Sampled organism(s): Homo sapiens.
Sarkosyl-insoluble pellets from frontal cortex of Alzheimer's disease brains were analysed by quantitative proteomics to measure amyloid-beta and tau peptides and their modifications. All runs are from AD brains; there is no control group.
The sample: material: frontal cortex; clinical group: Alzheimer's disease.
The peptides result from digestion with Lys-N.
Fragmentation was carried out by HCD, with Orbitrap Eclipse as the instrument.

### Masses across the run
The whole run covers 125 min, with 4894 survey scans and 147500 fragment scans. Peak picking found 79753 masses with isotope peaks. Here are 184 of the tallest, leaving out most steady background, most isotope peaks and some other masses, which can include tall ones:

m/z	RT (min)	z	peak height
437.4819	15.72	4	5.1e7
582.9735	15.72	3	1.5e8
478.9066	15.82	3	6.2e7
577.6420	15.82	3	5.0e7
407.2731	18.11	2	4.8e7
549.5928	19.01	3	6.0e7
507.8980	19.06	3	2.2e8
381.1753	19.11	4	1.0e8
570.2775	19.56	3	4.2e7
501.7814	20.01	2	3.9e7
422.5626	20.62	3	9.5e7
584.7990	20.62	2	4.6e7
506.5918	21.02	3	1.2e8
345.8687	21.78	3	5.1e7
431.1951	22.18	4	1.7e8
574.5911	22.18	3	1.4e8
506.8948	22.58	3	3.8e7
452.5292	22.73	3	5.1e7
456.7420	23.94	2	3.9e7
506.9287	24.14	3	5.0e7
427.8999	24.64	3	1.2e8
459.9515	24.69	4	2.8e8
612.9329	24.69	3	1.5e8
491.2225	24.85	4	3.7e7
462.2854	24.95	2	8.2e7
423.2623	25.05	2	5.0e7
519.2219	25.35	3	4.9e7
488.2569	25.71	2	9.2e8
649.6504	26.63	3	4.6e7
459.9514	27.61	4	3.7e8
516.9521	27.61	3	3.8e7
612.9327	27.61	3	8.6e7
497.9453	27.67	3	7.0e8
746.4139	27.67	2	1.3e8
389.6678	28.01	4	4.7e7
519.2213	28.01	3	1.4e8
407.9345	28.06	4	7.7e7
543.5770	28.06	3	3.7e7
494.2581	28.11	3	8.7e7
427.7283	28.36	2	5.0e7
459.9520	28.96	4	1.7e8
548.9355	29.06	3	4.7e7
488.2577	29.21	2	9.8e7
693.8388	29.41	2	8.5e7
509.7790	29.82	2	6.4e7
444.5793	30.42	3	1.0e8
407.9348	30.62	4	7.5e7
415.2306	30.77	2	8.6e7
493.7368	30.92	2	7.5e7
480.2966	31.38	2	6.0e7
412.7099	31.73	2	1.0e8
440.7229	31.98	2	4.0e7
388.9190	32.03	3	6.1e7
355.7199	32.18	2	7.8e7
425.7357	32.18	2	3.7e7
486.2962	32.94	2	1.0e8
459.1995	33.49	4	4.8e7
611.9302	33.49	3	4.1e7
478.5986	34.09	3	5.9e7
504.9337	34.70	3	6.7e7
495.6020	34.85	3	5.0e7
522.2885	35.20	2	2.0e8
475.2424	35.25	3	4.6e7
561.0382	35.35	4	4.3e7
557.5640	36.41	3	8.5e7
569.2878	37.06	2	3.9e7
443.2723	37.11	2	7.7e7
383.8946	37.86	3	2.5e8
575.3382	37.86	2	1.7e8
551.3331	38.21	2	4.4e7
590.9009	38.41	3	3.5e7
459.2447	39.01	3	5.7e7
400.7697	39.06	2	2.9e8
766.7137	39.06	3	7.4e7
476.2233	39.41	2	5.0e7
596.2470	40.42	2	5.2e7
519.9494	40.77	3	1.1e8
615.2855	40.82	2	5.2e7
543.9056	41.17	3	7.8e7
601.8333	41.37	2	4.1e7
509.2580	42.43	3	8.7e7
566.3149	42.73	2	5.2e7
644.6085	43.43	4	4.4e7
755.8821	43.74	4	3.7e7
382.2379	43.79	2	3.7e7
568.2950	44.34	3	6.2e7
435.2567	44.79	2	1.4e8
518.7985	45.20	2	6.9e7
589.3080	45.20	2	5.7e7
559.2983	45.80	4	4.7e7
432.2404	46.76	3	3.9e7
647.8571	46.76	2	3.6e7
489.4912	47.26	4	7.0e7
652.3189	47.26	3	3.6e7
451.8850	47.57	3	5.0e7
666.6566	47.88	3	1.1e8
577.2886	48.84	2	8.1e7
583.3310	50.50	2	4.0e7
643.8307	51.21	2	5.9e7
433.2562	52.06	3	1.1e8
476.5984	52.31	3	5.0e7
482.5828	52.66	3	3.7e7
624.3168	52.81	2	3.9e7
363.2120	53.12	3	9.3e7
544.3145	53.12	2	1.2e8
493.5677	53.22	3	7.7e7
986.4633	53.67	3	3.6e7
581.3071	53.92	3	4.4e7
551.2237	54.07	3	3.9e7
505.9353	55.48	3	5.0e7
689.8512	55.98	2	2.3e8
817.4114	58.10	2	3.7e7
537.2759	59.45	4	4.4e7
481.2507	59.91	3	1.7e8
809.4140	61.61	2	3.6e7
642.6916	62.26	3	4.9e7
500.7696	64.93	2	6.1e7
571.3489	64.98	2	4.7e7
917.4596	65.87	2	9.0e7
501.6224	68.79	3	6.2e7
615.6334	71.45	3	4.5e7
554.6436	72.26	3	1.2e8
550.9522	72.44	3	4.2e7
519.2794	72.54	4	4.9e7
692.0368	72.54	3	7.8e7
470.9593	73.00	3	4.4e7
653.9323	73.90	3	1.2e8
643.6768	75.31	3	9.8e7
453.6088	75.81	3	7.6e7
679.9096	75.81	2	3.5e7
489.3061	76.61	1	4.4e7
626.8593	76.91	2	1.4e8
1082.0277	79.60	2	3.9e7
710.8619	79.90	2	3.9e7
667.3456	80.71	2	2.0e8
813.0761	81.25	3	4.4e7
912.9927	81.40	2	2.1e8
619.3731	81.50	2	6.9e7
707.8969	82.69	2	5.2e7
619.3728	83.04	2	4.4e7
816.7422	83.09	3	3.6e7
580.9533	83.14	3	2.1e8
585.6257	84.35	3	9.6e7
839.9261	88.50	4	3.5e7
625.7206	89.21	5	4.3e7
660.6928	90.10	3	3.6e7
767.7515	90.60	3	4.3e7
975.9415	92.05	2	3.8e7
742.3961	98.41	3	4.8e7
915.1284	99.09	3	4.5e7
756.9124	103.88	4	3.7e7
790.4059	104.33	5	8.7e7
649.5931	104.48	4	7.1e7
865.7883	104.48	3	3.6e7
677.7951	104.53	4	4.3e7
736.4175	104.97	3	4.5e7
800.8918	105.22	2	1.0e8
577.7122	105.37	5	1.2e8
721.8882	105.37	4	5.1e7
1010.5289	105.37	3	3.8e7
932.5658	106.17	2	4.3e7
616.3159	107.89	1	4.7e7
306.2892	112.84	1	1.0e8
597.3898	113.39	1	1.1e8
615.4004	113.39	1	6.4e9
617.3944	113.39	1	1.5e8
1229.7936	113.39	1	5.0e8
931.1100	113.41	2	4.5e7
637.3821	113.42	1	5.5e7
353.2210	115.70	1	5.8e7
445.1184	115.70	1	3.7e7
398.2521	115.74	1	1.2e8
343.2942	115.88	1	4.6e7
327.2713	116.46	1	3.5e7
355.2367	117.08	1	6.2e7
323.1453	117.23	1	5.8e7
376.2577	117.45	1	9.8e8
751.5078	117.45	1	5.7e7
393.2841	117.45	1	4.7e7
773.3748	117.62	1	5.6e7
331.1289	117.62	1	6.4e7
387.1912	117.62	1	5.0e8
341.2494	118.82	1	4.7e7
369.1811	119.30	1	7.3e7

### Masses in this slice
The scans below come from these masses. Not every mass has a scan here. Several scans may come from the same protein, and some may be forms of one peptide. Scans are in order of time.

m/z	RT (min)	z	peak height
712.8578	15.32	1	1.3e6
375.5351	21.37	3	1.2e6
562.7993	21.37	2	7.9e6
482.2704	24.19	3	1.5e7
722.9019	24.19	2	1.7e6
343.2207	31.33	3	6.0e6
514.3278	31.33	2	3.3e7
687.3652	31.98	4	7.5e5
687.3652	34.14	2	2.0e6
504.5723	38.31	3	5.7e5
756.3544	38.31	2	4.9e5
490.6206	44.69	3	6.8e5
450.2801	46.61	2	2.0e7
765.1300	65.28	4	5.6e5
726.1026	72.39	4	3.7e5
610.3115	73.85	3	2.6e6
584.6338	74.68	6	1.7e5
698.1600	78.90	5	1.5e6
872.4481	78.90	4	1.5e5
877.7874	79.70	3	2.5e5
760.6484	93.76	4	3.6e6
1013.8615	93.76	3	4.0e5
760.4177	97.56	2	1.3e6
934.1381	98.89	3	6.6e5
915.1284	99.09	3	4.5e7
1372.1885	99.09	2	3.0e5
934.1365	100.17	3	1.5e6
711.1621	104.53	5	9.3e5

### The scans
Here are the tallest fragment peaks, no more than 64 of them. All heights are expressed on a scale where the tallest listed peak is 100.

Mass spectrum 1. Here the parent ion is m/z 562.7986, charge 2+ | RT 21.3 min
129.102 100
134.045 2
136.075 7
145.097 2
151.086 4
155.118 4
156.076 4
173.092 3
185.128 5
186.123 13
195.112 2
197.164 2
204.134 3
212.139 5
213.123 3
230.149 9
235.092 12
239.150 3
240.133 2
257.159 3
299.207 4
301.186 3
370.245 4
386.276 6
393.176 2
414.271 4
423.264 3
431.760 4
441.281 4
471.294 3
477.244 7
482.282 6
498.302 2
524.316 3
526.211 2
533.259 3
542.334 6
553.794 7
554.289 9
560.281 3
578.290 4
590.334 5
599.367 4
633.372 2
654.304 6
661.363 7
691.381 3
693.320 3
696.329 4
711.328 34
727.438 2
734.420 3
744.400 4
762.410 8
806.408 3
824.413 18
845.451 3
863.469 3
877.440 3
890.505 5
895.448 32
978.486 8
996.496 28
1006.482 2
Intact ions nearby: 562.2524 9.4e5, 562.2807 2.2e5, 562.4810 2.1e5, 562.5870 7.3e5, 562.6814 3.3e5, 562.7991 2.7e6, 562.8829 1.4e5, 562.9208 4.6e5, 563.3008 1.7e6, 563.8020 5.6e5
Explained peaks:
134.045 y1
136.075 immonium Y
145.097 internal-TA-CO
173.092 internal-TA
185.128 internal-AI
186.123 internal-GK
212.139 b2-H2O
213.123 b2-NH3
230.149 b2
235.092 y2
257.159 internal-GKA
299.207 internal-IGK
301.186 b3
370.245 internal-AIGK
386.276 a4
393.176 internal-AGYT
414.271 b4
471.294 b5
526.211 y5
553.794 precursor-H2O++
554.289 precursor-NH3++
654.304 y6
693.320 y7-H2O
711.328 y7
727.438 b8
806.408 y8-H2O
824.413 y8
877.440 y9-H2O
890.505 b9
895.448 y9
978.486 y10-H2O
996.496 y10
Top candidate: KTAIGKAGYTD (confident)
From: Alpha-enolase (ENO1, P06733)

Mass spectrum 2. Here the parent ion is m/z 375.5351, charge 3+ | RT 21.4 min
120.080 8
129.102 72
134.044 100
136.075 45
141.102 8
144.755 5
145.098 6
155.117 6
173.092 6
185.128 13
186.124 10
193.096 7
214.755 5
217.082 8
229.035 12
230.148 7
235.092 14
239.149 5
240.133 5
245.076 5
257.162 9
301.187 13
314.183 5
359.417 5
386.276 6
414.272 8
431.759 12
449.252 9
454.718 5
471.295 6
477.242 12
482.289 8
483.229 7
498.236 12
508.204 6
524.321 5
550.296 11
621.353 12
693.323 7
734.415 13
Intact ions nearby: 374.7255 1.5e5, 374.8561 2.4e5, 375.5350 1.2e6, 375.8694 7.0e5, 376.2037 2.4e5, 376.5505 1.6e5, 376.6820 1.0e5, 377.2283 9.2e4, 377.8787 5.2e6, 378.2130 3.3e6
Same neutral mass as scan 1, in a different charge state and at about the same time. Recurring here: that scan's b2, b3, b4, b5, y1 and y2.
Explained peaks:
134.044 y1
136.075 immonium Y
145.098 internal-TA-CO
173.092 internal-TA
185.128 internal-AI
186.124 internal-GK
217.082 y2-H2O
230.148 b2
235.092 y2
257.162 internal-GKA
301.187 b3
314.183 internal-GKAG
386.276 a4
414.272 b4
471.295 b5
508.204 y5-H2O
693.323 y7-H2O
Top candidate: KTAIGKAGYTD (confident)
From: Alpha-enolase (ENO1, P06733)

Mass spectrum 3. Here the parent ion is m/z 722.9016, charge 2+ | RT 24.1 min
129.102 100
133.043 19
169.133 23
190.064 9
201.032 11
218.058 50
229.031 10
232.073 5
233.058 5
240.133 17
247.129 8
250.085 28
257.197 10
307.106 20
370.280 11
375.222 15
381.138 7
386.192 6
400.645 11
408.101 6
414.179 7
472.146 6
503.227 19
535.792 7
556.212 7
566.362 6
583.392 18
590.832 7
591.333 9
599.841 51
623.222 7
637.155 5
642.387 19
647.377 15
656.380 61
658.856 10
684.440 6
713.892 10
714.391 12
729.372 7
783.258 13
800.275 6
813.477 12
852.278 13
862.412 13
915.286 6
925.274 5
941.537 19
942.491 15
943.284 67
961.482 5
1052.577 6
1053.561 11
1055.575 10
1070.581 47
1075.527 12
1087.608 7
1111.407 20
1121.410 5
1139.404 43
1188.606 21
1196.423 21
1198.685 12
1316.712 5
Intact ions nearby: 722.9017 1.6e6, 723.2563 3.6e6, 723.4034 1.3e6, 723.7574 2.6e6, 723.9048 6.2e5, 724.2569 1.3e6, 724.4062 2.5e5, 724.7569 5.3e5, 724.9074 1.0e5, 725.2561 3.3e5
Explained peaks:
247.129 y2
257.197 b2
370.280 b3
375.222 y3
535.792 b9++
566.362 b5-NH3
583.392 b5
590.832 b10-H2O++
591.333 b10-NH3++
599.841 b10++
647.377 b11-H2O++
656.380 b11++
658.856 y11++
684.440 b6
713.892 precursor-H2O++
714.391 precursor-NH3++
813.477 b7
862.412 y7
941.537 b8
961.482 y8
1052.577 b9-H2O
1053.561 b9-NH3
1070.581 b9
1075.527 y9
1188.606 y10
1198.685 b10
1316.712 y11
Top candidate: KKLNVTEQEKID (confident)
From: Alpha-enolase (ENO1, P06733)
Looks chimeric with: KSC[Carbamidomethyl]C[Carbamidomethyl]SC[Carbamidomethyl]C[Carbamidomethyl]PVGC[Carbamidomethyl]A (2+, m/z 723.26): y2 250.085, y3 307.106, y5 503.227, b5 623.222, b6 783.258, b7 943.284, b9 1139.404, b10 1196.423

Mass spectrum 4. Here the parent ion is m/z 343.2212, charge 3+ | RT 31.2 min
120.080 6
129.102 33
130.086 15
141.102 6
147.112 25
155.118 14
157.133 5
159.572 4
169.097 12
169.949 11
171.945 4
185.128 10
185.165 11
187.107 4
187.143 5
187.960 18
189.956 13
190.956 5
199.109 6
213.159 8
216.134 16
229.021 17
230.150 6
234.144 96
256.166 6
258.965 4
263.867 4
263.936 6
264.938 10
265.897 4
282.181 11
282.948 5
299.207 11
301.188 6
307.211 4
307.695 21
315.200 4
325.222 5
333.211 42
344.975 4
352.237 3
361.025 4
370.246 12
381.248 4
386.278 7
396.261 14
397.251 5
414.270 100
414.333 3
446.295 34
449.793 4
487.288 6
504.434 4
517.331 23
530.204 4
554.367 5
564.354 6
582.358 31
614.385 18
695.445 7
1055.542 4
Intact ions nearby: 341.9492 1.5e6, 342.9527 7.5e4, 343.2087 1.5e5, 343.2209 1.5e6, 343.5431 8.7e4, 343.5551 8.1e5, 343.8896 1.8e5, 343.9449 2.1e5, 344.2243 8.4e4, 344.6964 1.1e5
Explained peaks:
129.102 y1-H2O
130.086 y1-NH3
141.102 internal-AP-CO
147.112 y1
157.133 internal-IA-CO
169.097 internal-AP
185.128 internal-IA
185.165 internal-LV-CO
187.107 internal-VS
213.159 internal-LV
216.134 y2-H2O
230.150 b2
234.144 y2
256.166 b5++
282.181 internal-IAP
307.695 y6++
315.200 y3-H2O
325.222 b3-H2O
333.211 y3
381.248 internal-PALV
396.261 b4-H2O
414.270 b4
446.295 y4
517.331 y5
554.367 a6
564.354 b6-H2O
582.358 b6
614.385 y6
695.445 b7
Top candidate: KTIAPALVSK (confident)
From: Alpha-enolase (ENO1, P06733)

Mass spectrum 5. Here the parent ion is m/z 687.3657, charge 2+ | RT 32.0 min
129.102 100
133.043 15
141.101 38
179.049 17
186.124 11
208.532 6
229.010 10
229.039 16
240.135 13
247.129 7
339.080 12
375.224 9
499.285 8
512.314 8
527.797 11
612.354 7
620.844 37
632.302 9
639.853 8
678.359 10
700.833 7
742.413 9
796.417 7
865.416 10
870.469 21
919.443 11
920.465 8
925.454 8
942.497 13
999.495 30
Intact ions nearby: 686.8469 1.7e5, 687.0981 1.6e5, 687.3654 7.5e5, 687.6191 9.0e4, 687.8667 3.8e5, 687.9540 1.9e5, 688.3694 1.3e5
Compared with scan 3, this peptide measures about 71.07 Da lighter. Shared peaks include that scan's y2 and y3. Shifted by that mass, divided by the ion's charge: scan 3's b7 to 742.413 (b6 here), b8 to 870.469 (b7 here), b9 to 999.495 (b8 here), b11++ to 620.844 (b10++ here).
Explained peaks:
247.129 y2
375.224 y3
499.285 internal-QEKI
620.844 b10++
678.359 precursor-H2O++
742.413 b6
870.469 b7
919.443 y7
999.495 b8
Top candidate: KLNVTE[Carbamidomethyl]QEKID (tentative); [Carbamidomethyl]-KLNVTEQEKID (doubtful)
These differ only in where the modification sits.
From: Alpha-enolase (ENO1, P06733), if the peptide is right

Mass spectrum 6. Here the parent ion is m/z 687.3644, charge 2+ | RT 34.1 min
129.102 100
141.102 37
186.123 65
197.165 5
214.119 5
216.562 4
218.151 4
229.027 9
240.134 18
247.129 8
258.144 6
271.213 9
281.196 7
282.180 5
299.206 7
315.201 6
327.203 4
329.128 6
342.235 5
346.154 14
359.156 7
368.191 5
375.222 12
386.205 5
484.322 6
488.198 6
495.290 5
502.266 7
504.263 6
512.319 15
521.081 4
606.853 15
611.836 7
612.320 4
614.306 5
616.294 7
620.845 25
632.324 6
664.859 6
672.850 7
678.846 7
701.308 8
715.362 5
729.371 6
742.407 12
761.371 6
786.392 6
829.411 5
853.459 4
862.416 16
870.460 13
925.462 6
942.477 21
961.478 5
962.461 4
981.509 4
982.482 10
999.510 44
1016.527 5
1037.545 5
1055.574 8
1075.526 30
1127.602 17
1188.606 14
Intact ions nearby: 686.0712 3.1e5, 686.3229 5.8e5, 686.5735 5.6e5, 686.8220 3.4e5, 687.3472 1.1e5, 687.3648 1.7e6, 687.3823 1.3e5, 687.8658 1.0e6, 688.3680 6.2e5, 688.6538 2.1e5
Compared with scan 3, the neutral mass is about 71.07 Da lighter. Shared peaks include scan 3's y2, y3, y7, y8, y9 and y10. Shifted by that mass: scan 3's b2 to 186.123 (b1 here), b3 to 299.206 (b2 here), b5 to 512.319 (b4 here), b7 to 742.407 (b6 here), b8 to 870.460 (b7 here).
Explained peaks:
186.123 b1
214.119 internal-NV
240.134 internal-EK-H2O
247.129 y2
258.144 internal-EK
271.213 a2
281.196 b2-H2O
282.180 b2-NH3
299.206 b2
327.203 internal-LNV
359.156 internal-TEQ
368.191 internal-QEK-H2O
375.222 y3
386.205 internal-QEK
484.322 a4
488.198 internal-TEQE
495.290 b4-NH3
504.263 y4
512.319 b4
611.836 b10-H2O++
614.306 y5-H2O
620.845 b10++
632.324 y5
678.846 precursor-NH3++
742.407 b6
761.371 y6
862.416 y7
870.460 b7
961.478 y8
981.509 b8-H2O
982.482 b8-NH3
999.510 b8
1075.526 y9
1127.602 b9
1188.606 y10
Top candidate: [Carbamidomethyl]-KLNVTEQEKID (leaning); K[Carbamidomethyl]LNVTEQEKID (doubtful)
These differ only in where the modification sits.
From: Alpha-enolase (ENO1, P06733)

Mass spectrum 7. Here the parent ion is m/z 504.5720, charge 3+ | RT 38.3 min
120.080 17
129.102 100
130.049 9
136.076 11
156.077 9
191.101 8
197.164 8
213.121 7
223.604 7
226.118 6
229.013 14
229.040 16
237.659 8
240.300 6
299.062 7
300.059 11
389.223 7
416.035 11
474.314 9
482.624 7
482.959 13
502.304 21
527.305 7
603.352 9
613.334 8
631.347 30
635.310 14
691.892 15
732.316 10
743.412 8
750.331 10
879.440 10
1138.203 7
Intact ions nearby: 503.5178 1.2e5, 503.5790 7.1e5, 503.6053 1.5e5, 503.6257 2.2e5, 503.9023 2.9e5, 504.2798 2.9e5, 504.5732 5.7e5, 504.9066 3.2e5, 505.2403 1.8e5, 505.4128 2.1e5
Explained peaks:
389.223 b3
474.314 a4
502.304 b4
603.352 a5
613.334 b5-H2O
631.347 b5
635.310 y6
732.316 y7-H2O
750.331 y7
Top candidate: KLM[Oxidation]IEMDGTENKS (fairly confident)
From: Alpha-enolase (ENO1, P06733)

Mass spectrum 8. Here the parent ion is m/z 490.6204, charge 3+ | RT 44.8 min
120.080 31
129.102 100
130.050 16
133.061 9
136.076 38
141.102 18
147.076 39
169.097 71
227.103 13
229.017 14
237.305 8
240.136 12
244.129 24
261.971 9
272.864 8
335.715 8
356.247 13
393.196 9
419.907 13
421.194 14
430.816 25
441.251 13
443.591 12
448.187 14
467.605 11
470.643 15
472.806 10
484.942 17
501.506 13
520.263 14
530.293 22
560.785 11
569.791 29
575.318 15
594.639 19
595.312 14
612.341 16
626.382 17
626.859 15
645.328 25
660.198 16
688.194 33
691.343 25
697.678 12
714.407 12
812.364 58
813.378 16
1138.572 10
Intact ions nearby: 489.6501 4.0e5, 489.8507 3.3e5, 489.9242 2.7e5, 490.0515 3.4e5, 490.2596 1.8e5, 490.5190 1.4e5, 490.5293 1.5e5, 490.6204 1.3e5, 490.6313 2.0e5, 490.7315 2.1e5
Explained peaks: none made
Top candidate: not identified

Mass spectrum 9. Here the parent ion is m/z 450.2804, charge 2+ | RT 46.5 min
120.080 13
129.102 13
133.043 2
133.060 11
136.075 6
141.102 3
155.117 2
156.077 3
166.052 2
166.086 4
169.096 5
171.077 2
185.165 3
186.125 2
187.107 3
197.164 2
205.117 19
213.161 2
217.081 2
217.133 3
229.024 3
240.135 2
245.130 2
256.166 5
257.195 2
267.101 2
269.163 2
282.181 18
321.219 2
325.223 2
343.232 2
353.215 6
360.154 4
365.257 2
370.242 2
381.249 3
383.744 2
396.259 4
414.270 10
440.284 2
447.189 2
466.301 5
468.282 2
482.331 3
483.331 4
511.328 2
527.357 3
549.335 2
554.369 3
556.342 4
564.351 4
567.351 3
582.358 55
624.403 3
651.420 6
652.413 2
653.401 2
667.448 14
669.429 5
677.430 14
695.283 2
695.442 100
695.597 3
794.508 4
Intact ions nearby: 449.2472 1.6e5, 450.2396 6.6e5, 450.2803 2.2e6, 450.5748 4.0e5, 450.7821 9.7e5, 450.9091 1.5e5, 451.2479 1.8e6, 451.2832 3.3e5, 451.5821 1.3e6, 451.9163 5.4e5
Compared with scan 4, the neutral mass is about 128.10 Da lighter. Shared peaks include scan 4's b4, b5++, b6 and b7. Shifted by that mass: that scan's y3 to 205.117 (y2 here).
Explained peaks:
141.102 internal-AP-CO
169.096 internal-AP
187.107 y2-H2O
205.117 y2
240.135 internal-APA
256.166 b5++
282.181 internal-IAP
325.223 b3-H2O
343.232 b3
353.215 internal-IAPA
381.249 internal-PALV
396.259 b4-H2O
414.270 b4
468.282 y5-H2O
564.351 b6-H2O
582.358 b6
667.448 a7
677.430 b7-H2O
695.442 b7
794.508 b8
Top candidate: KTIAPALVS (confident)
From: Alpha-enolase (ENO1, P06733)

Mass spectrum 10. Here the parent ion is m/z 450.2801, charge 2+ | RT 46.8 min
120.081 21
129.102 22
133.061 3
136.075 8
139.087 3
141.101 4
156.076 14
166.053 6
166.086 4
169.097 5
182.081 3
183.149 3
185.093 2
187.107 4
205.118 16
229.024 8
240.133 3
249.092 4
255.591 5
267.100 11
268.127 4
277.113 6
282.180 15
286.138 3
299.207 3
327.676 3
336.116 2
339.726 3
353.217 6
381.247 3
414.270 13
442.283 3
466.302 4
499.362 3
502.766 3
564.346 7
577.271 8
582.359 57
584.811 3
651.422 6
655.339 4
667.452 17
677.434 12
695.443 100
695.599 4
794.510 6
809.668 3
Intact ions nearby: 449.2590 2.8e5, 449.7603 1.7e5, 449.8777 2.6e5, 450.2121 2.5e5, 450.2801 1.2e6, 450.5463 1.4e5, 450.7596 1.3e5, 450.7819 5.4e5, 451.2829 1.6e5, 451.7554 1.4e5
Same precursor as scan 9 and at about the same time. The peaks in common include scan 9's b4, b6, b7, b8 and y2.
Explained peaks:
141.101 internal-AP-CO
169.097 internal-AP
187.107 y2-H2O
205.118 y2
240.133 internal-APA
282.180 internal-IAP
353.217 internal-IAPA
381.247 internal-PALV
414.270 b4
564.346 b6-H2O
582.359 b6
667.452 a7
677.434 b7-H2O
695.443 b7
794.510 b8
Top candidate: KTIAPALVS (confident)
From: Alpha-enolase (ENO1, P06733)

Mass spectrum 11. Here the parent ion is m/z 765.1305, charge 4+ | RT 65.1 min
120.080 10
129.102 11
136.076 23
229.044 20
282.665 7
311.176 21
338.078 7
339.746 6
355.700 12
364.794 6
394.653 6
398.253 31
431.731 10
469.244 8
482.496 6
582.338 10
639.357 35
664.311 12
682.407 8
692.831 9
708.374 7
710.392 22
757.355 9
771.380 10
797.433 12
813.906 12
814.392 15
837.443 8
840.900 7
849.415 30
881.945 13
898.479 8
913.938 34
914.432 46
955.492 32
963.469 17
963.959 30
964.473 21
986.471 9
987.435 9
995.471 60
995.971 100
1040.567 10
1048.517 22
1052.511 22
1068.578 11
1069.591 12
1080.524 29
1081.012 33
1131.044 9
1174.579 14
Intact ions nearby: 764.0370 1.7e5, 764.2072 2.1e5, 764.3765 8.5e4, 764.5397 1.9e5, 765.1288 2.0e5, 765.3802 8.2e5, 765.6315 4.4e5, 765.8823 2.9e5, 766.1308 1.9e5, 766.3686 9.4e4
Explained peaks:
136.076 immonium Y
282.665 b6-H2O++
311.176 b7-H2O++
355.700 b8++
398.253 b4
469.244 b11-H2O++
582.338 b6
639.357 b7
692.831 y11++
710.392 b8
757.355 y12++
771.380 y6
797.433 b9
813.906 y13++
840.900 y14-NH3++
849.415 y14++
881.945 y15-CH4SO++
898.479 b10
913.938 y15++
914.432 y15++ M+1
955.492 b11
963.469 y16-CH4SO++
986.471 y16-H2O++
995.471 y16++
995.971 y16++ M+1
1048.517 y18-CH4SO++
1068.578 b12
1069.591 b12 M+1
1080.524 y18++
1131.044 y19++
1174.579 y20++
Top candidate: RAAVPSGASTGIYEALELRDNDKTRYM[Oxidation]G (confident)
From: Alpha-enolase (ENO1, P06733)

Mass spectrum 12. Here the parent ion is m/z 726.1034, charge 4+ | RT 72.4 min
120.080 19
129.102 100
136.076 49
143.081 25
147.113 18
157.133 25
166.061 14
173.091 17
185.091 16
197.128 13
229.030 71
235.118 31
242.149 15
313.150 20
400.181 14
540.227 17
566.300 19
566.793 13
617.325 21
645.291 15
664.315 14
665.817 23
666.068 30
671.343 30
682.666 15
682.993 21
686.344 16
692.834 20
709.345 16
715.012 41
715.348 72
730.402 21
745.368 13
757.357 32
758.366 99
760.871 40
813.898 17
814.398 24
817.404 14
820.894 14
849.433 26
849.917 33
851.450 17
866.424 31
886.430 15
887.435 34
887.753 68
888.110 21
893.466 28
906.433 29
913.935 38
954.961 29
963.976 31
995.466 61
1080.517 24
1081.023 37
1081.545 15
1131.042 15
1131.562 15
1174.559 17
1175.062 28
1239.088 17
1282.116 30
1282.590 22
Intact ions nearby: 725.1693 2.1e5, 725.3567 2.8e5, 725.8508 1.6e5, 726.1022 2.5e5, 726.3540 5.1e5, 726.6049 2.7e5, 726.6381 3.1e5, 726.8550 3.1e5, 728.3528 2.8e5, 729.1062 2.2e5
Against scan 11, the neutral mass is about 156.11 Da lighter. Shared peaks include scan 11's y11++, y12++, y13++, y15++, y16++, y18++, y19++ and y20++. Shifted by that mass: that scan's b4 to 242.149 (b3 here).
Explained peaks:
136.076 immonium Y
143.081 b2
242.149 b3
313.150 internal-PSGA
400.181 internal-PSGAS
665.817 y24++++
666.068 y24++++ M+1
692.834 y11++
757.357 y12++
813.898 y13++
814.398 y13++ M+1
887.435 y24+++
913.935 y15++
995.466 y16++
1080.517 y18++
1081.023 y18++ M+1
1131.042 y19++
1174.559 y20++
1175.062 y20++ M+1
1282.116 y23++
Top candidate: AAVPSGASTGIYEALELRDNDKTRYM[Oxidation]G (fairly confident)
From: Alpha-enolase (ENO1, P06733)

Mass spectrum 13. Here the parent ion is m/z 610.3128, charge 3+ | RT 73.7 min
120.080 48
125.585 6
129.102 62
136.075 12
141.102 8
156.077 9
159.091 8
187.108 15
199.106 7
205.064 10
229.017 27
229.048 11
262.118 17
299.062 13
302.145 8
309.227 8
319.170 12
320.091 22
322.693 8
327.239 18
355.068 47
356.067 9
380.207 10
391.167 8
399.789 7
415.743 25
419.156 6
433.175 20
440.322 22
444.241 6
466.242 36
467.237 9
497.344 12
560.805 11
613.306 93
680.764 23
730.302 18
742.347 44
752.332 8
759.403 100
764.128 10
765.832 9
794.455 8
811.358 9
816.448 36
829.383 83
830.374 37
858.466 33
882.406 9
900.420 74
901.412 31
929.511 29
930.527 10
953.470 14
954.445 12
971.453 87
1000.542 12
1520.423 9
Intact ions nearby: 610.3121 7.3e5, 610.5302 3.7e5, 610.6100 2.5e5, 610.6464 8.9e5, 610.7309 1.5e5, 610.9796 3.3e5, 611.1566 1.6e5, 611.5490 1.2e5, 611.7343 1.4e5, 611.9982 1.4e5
Explained peaks:
120.080 immonium F
205.064 internal-GM[Oxidation]
302.145 y3-NH3
309.227 b3-H2O
319.170 y3
320.091 internal-GM[Oxidation]D
322.693 b6++
327.239 b3
380.207 b7++
419.156 internal-GM[Oxidation]DV
433.175 internal-IGM[Oxidation]D
440.322 b4
466.242 y4
497.344 b5
613.306 y5
742.347 y6
759.403 b7
811.358 y7-H2O
829.383 y7
858.466 b8
882.406 y8-H2O
900.420 y8
929.511 b9
971.453 y9
1000.542 b10
Top candidate: KVVIGM[Oxidation]DVAASEFFRSG (confident)
From: Alpha-enolase (ENO1, P06733)

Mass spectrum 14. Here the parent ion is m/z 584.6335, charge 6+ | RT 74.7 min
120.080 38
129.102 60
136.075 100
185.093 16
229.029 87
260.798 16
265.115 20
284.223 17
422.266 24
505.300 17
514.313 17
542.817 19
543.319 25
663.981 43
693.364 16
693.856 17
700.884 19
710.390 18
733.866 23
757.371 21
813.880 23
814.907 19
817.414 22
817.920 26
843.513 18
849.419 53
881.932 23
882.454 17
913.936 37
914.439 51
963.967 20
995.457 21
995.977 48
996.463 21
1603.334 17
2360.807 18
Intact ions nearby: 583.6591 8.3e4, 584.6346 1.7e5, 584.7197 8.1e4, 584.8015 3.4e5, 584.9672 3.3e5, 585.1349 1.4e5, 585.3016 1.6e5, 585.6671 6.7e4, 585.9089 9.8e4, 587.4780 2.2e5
Relative to scan 11, this peptide measures about 445.26 Da heavier. The peaks in common include scan 11's y12++, y14++, y15++ and y16++. Shifted by that mass: scan 11's b4 to 843.513 (b8 here).
Explained peaks:
120.080 immonium F
136.075 immonium Y
185.093 internal-PS
422.266 b8++
505.300 b10-H2O++
514.313 b10++
542.817 b11++
543.319 b11++ M+1
663.981 y16+++
700.884 b15++
757.371 y12++
817.414 y14-CH4SO++
817.920 y14-CH4SO++ M+1
843.513 b8
849.419 y14++
913.936 y15++
914.439 y15++ M+1
995.457 y16++
Top candidate: KGLFRAAVPSGASTGIYEALELRDNDKTRYM[Oxidation]G (fairly confident)
From: Alpha-enolase (ENO1, P06733)

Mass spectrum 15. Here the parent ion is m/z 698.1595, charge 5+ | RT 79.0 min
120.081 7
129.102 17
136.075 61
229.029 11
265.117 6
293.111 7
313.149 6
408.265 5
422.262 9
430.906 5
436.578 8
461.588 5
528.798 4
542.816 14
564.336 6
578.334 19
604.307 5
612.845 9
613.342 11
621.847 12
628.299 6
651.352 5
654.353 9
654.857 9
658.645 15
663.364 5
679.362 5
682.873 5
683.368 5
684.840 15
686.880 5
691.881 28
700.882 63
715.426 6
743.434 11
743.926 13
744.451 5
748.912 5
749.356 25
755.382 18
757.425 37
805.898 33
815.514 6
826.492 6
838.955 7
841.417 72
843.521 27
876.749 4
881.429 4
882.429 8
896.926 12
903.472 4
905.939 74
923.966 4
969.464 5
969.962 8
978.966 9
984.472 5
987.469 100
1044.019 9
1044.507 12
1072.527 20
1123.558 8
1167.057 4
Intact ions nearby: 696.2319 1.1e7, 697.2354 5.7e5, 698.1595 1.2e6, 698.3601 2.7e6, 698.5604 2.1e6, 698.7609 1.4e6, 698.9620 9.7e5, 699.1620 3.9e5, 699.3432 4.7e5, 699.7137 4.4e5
Against scan 14, this peptide measures about 16.00 Da lighter. The peaks in common include that scan's b8, b8++, b11++ and b15++. Shifted by that mass, divided by the ion's charge: that scan's y12++ to 749.356, y14++ to 841.417, y15++ to 905.939, y16++ to 987.469, y16+++ to 658.645.
Explained peaks:
120.081 immonium F
136.075 immonium Y
265.117 internal-YE-CO
293.111 internal-YE
313.149 internal-PSGA
422.262 b8++
542.816 b11++
578.334 b12++
612.845 b13-H2O++
613.342 b13-NH3++
621.847 b13++
628.299 y10++
658.645 y16+++
663.364 b14-H2O++
684.840 y11++
691.881 b15-H2O++
700.882 b15++
744.451 b7
748.912 b16-NH3++
749.356 y12++
755.382 y6
757.425 b16++
805.898 y13++
826.492 b8-NH3
838.955 b17++
841.417 y14++
843.521 b8
896.926 y15-H2O++
903.472 b18++
905.939 y15++
978.966 y16-NH3++
987.469 y16++
1044.019 y17++
1072.527 y18++
Top candidate: KGLFRAAVPSGASTGIYEALELRDNDKTRYMG (confident)
From: Alpha-enolase (ENO1, P06733)

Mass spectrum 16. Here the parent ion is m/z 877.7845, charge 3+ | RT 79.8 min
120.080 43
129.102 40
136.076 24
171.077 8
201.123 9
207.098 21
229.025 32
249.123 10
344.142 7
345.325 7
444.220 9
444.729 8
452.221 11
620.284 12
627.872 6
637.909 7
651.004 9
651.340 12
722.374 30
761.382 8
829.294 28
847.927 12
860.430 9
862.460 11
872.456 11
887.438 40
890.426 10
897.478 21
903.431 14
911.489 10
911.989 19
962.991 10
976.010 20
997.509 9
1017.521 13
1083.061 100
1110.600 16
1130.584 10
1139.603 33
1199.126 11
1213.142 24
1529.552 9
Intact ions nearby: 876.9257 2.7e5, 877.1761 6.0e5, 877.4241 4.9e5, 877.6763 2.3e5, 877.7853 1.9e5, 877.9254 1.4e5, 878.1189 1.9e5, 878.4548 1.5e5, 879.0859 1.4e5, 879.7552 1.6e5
Explained peaks:
120.080 immonium F
207.098 y2
761.382 y14++
911.489 b16++
911.989 b16++ M+1
976.010 b17++
1083.061 b19++
1110.600 b9
1139.603 b20++
1213.142 b21++
Top candidate: KIHAREIFDSRGNPTVEVDLFTS (fairly confident)
From: Alpha-enolase (ENO1, P06733)

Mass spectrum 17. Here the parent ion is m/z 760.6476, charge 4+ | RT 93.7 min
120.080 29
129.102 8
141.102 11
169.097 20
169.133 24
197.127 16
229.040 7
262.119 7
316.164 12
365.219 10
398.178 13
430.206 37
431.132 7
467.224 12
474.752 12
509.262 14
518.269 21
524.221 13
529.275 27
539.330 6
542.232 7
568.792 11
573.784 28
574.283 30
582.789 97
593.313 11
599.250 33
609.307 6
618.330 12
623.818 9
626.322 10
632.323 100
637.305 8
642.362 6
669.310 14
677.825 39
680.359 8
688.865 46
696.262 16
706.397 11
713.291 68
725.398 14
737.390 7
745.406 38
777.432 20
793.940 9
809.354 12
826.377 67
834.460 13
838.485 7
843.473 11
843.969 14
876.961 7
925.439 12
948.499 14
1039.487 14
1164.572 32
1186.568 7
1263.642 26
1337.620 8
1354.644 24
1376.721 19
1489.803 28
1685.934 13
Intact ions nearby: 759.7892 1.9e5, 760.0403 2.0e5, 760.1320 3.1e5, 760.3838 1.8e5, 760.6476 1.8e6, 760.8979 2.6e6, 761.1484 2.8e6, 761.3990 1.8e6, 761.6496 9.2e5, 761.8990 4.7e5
Explained peaks:
120.080 immonium F
141.102 internal-PA-CO
169.097 internal-PA
169.133 internal-PV-CO
197.127 internal-PV
262.119 internal-FN
316.164 internal-PAF
365.219 internal-PVPA
398.178 y4
430.206 internal-PAFN
474.752 b9++
509.262 b10-H2O++
518.269 b10++
524.221 y6-H2O
529.275 internal-PAFNV
542.232 y6
573.784 b11-H2O++
574.283 b11-H2O++ M+1
582.789 b11++
593.313 b5
599.250 y7
632.323 b12++
642.362 internal-PAFNVI
669.310 y14-NH3++
677.825 y14++
688.865 b13++
696.262 y8-NH3
706.397 b6
713.291 y8
745.406 b14++
777.432 b7
793.940 b15++
809.354 y9-NH3
826.377 y9
834.460 b8
843.473 b16++
843.969 b16++ M+1
925.439 y10
948.499 b9
1039.487 y11
1164.572 b11
1263.642 b12
1337.620 y14-NH3
1354.644 y14
1376.721 b13
1489.803 b14
1685.934 b16
Top candidate: RHIADLAGNSEVILPVPAFNVINGGSHAGN (confident)
From: Alpha-enolase (ENO1, P06733)

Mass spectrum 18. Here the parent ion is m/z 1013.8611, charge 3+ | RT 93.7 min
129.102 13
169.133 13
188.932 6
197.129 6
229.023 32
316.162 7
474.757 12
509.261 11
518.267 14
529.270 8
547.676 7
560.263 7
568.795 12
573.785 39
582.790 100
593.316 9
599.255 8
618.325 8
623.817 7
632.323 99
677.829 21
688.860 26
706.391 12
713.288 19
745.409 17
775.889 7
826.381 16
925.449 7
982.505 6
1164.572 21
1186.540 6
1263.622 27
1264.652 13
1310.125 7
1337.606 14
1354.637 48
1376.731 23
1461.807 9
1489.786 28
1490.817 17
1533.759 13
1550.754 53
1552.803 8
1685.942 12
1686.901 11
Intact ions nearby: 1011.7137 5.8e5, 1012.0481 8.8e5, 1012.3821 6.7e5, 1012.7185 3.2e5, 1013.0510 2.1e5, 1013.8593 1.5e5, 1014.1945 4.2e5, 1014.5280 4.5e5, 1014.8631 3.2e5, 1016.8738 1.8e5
The same neutral mass as scan 17, in a different charge state and at about the same time. The peaks in common include scan 17's b14++, b16, y7, y8, y9, y10, y14 and y14++.
Explained peaks:
169.133 internal-PV-CO
197.129 internal-PV
474.757 b9++
509.261 b10-H2O++
518.267 b10++
573.785 b11-H2O++
582.790 b11++
593.316 b5
599.255 y7
623.817 b12-NH3++
632.323 b12++
677.829 y14++
688.860 b13++
706.391 b6
713.288 y8
745.409 b14++
775.889 y16++
826.381 y9
925.449 y10
1164.572 b11
1186.540 y12
1263.622 b12
1337.606 y14-NH3
1354.637 y14
1376.731 b13
1461.807 a14
1489.786 b14
1533.759 y16-NH3
1550.754 y16
1685.942 b16
Top candidate: RHIADLAGNSEVILPVPAFNVINGGSHAGN (fairly confident)
From: Alpha-enolase (ENO1, P06733)

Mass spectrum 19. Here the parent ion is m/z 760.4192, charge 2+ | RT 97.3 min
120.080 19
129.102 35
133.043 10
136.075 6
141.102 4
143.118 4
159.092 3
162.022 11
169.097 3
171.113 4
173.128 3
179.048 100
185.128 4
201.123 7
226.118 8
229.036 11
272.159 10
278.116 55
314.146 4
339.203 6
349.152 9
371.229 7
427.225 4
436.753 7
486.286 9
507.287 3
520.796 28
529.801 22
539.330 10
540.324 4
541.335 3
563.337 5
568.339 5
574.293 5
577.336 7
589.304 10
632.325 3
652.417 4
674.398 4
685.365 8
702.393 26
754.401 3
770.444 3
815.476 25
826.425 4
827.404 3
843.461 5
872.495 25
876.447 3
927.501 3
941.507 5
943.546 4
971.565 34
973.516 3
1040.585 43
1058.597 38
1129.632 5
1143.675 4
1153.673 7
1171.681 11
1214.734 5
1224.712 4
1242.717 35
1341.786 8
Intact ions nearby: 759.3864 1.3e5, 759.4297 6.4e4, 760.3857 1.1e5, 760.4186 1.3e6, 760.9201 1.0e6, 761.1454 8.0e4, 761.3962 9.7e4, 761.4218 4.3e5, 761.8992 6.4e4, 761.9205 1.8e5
Explained peaks:
120.080 immonium F
133.043 immonium C(cam)
143.118 internal-LG-CO
171.113 internal-LG
173.128 internal-SL-CO
179.048 y1
185.128 internal-AI
201.123 internal-SL
272.159 internal-SLA
278.116 y2
314.146 internal-GANA
349.152 y3
371.229 internal-VSLA
436.753 b9++
486.286 b10++
520.796 b11-H2O++
529.801 b11++
577.336 b12-H2O++
589.304 b6
674.398 a7
685.365 b7-NH3
702.393 b7
815.476 b8
872.495 b9
971.565 b10
1040.585 b11-H2O
1058.597 b11
1153.673 b12-H2O
1171.681 b12
1224.712 b13-H2O
1242.717 b13
1341.786 b14
Top candidate: KFGANAILGVSLAVC[Carbamidomethyl] (confident)
From: Alpha-enolase (ENO1, P06733) (or a close relative)

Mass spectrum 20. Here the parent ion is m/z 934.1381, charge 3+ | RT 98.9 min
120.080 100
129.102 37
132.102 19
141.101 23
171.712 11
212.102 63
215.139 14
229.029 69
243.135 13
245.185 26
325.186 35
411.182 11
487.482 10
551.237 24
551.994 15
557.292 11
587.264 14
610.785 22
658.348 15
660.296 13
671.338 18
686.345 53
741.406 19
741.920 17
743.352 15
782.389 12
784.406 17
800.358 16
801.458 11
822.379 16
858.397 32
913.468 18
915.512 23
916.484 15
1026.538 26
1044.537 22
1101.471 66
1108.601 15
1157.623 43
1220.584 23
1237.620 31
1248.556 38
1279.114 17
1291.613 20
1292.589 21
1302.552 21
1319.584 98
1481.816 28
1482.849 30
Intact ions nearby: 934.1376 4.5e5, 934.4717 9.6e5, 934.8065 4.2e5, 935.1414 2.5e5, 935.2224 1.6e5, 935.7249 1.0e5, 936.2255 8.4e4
Explained peaks:
120.080 immonium F
132.102 y1
212.102 internal-PN
215.139 internal-LE-CO
243.135 internal-LE
245.185 y2
325.186 internal-PNI
551.237 b11++
658.348 a6
660.296 b13++
686.345 b6
741.406 y13++
801.458 y7
822.379 b16++
858.397 b8
915.512 y8
1026.538 y9-H2O
1044.537 y9
1101.471 b11
1157.623 y10
1248.556 b12
1302.552 b13-NH3
1319.584 b13
1481.816 y13
Top candidate: KD[Carbamidomethyl]ATNVGDEGGFAPNILENKEGLELL (doubtful); [Carbamidomethyl]-KDATNVGDEGGFAPNILENKEGLELL (doubtful)
These differ only in where the modification sits.
From: Alpha-enolase (ENO1, P06733), if the peptide is right

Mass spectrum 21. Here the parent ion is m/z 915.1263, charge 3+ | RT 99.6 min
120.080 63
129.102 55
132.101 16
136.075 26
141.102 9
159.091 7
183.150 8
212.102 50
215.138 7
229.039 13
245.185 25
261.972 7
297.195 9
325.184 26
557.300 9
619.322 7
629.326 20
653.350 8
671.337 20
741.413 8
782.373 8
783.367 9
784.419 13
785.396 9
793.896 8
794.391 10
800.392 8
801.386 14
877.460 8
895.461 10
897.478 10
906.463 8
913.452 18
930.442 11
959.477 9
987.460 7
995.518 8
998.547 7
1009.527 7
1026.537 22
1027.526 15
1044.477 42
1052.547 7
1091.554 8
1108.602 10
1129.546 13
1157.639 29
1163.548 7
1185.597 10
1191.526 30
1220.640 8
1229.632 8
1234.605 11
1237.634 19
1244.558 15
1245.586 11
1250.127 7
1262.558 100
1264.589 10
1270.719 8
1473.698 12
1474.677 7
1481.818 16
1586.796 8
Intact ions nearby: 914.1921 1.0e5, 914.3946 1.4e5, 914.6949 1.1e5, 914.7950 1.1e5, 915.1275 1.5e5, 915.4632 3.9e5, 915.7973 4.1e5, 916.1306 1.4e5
Explained peaks:
120.080 immonium F
132.101 y1
212.102 internal-PN
245.185 y2
325.184 internal-PNI
629.326 b6
741.413 y13++
783.367 b8-H2O
801.386 b8
1026.537 y9-H2O
1027.526 y9-NH3
1157.639 y10
1185.597 b23++
1191.526 b12
1244.558 b13-H2O
1262.558 b13
1270.719 y11
1481.818 y13
Top candidate: KDATNVGDEGGFAPNILENKEGLELL (fairly confident)
From: Alpha-enolase (ENO1, P06733)

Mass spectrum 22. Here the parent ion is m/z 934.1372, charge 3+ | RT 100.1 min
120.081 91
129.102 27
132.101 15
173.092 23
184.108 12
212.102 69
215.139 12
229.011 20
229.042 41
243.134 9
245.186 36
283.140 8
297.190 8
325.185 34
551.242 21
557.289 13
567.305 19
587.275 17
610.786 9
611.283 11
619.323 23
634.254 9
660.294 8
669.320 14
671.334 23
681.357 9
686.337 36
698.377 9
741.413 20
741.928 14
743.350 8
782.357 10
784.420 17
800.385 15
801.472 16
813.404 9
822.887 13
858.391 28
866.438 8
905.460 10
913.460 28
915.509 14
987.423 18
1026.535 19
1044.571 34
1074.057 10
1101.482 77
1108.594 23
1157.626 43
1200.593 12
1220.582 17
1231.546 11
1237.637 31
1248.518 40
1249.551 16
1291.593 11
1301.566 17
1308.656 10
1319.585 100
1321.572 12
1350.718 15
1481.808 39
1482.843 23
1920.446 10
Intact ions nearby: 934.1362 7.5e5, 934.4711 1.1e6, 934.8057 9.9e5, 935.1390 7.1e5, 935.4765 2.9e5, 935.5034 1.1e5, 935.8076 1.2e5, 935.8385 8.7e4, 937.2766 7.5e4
Explained peaks:
120.081 immonium F
132.101 y1
173.092 internal-AT
184.108 internal-PN-CO
212.102 internal-PN
215.139 internal-LE-CO
243.134 internal-LE
245.186 y2
283.140 b2-H2O
325.185 internal-PNI
551.242 b11++
587.275 b5
660.294 b13++
669.320 b6-NH3
681.357 internal-PNILEN
686.337 b6
741.413 y13++
801.472 y7
858.391 b8
915.509 y8
987.423 b9
1026.535 y9-H2O
1044.571 y9
1101.482 b11
1157.626 y10
1231.546 b12-NH3
1291.593 a13
1301.566 b13-H2O
1319.585 b13
1481.808 y13
Top candidate: [Carbamidomethyl]-KDATNVGDEGGFAPNILENKEGLELL (doubtful); KD[Carbamidomethyl]ATNVGDEGGFAPNILENKEGLELL (doubtful)
These differ only in where the modification sits.
From: Alpha-enolase (ENO1, P06733), if the peptide is right

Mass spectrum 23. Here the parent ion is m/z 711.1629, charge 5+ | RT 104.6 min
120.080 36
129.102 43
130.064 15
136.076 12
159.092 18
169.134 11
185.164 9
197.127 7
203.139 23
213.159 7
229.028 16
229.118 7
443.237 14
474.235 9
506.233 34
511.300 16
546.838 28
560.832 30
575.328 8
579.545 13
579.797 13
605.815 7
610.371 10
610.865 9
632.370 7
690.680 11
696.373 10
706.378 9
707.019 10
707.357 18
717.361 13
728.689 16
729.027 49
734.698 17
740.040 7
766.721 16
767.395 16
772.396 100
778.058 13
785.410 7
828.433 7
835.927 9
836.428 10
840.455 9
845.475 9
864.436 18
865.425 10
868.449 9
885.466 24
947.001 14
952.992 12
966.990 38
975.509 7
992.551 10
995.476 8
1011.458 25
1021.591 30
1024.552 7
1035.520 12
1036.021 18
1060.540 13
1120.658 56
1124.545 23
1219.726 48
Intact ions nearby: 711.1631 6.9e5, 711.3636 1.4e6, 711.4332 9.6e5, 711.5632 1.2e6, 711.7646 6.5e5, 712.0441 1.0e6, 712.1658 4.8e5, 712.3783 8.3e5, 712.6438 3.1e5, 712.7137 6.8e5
Explained peaks:
120.080 immonium F
136.076 immonium Y
229.118 y2-NH3
443.237 b4-NH3
506.233 b8++
707.019 y19+++
707.357 y19+++ M+1
717.361 b6
740.040 y20+++
772.396 y21+++
836.428 a7
864.436 b7
865.425 b16-NH3++
1011.458 b8
1060.540 b9-CH4SO
1124.545 b9
Top candidate: KLAM[Oxidation]QEFM[Oxidation]ILPVGAANFREAMRIGAEVYHNL (tentative)
From: Alpha-enolase (ENO1, P06733), if the peptide is right

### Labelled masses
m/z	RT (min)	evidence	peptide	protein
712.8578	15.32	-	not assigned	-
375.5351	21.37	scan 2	KTAIGKAGYTD	ENO1
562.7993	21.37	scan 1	KTAIGKAGYTD	ENO1
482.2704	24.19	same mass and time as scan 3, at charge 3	KKLNVTEQEKID	ENO1
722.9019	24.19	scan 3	KKLNVTEQEKID	ENO1
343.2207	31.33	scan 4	KTIAPALVSK	ENO1
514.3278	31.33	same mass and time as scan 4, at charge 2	KTIAPALVSK	ENO1
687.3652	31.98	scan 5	KLNVTE[Carbamidomethyl]QEKID (uncertain)	ENO1, if the peptide is right
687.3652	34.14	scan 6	[Carbamidomethyl]-KLNVTEQEKID (site uncertain)	ENO1
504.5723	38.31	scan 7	KLM[Oxidation]IEMDGTENKS	ENO1
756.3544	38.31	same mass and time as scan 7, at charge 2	KLM[Oxidation]IEMDGTENKS	ENO1
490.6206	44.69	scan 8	not assigned	-
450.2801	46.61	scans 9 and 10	KTIAPALVS	ENO1
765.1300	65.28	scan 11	RAAVPSGASTGIYEALELRDNDKTRYM[Oxidation]G	ENO1
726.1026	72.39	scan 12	AAVPSGASTGIYEALELRDNDKTRYM[Oxidation]G	ENO1
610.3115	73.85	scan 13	KVVIGM[Oxidation]DVAASEFFRSG	ENO1
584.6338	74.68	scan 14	KGLFRAAVPSGASTGIYEALELRDNDKTRYM[Oxidation]G	ENO1
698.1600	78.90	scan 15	KGLFRAAVPSGASTGIYEALELRDNDKTRYMG	ENO1
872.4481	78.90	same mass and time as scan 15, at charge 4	KGLFRAAVPSGASTGIYEALELRDNDKTRYMG	ENO1
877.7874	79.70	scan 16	KIHAREIFDSRGNPTVEVDLFTS	ENO1
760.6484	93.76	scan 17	RHIADLAGNSEVILPVPAFNVINGGSHAGN	ENO1
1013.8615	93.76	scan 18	RHIADLAGNSEVILPVPAFNVINGGSHAGN	ENO1
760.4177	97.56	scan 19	KFGANAILGVSLAVC[Carbamidomethyl]	ENO1 (or a close relative)
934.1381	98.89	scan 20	KD[Carbamidomethyl]ATNVGDEGGFAPNILENKEGLELL (only a guess)	ENO1, if the peptide is right
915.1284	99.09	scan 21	KDATNVGDEGGFAPNILENKEGLELL	ENO1
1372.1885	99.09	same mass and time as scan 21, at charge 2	KDATNVGDEGGFAPNILENKEGLELL	ENO1
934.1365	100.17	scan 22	[Carbamidomethyl]-KDATNVGDEGGFAPNILENKEGLELL (only a guess)	ENO1, if the peptide is right
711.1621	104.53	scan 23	KLAM[Oxidation]QEFM[Oxidation]ILPVGAANFREAMRIGAEVYHNL (uncertain)	ENO1, if the peptide is right

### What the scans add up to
- Scans 1, 2, 3, 4, 6, 7, 9, 10, 11, 12, 13, 14, 15, 16, 17, 18, 19 and 21: 14 peptides of Alpha-enolase (ENO1, P06733). These scans cover residues 5-59, 71-119, 132-161 and 202-255 of its 434 residues. 1 of the peptides could also come from a close relative. Scans 5, 20, 22 and 23 may belong here too.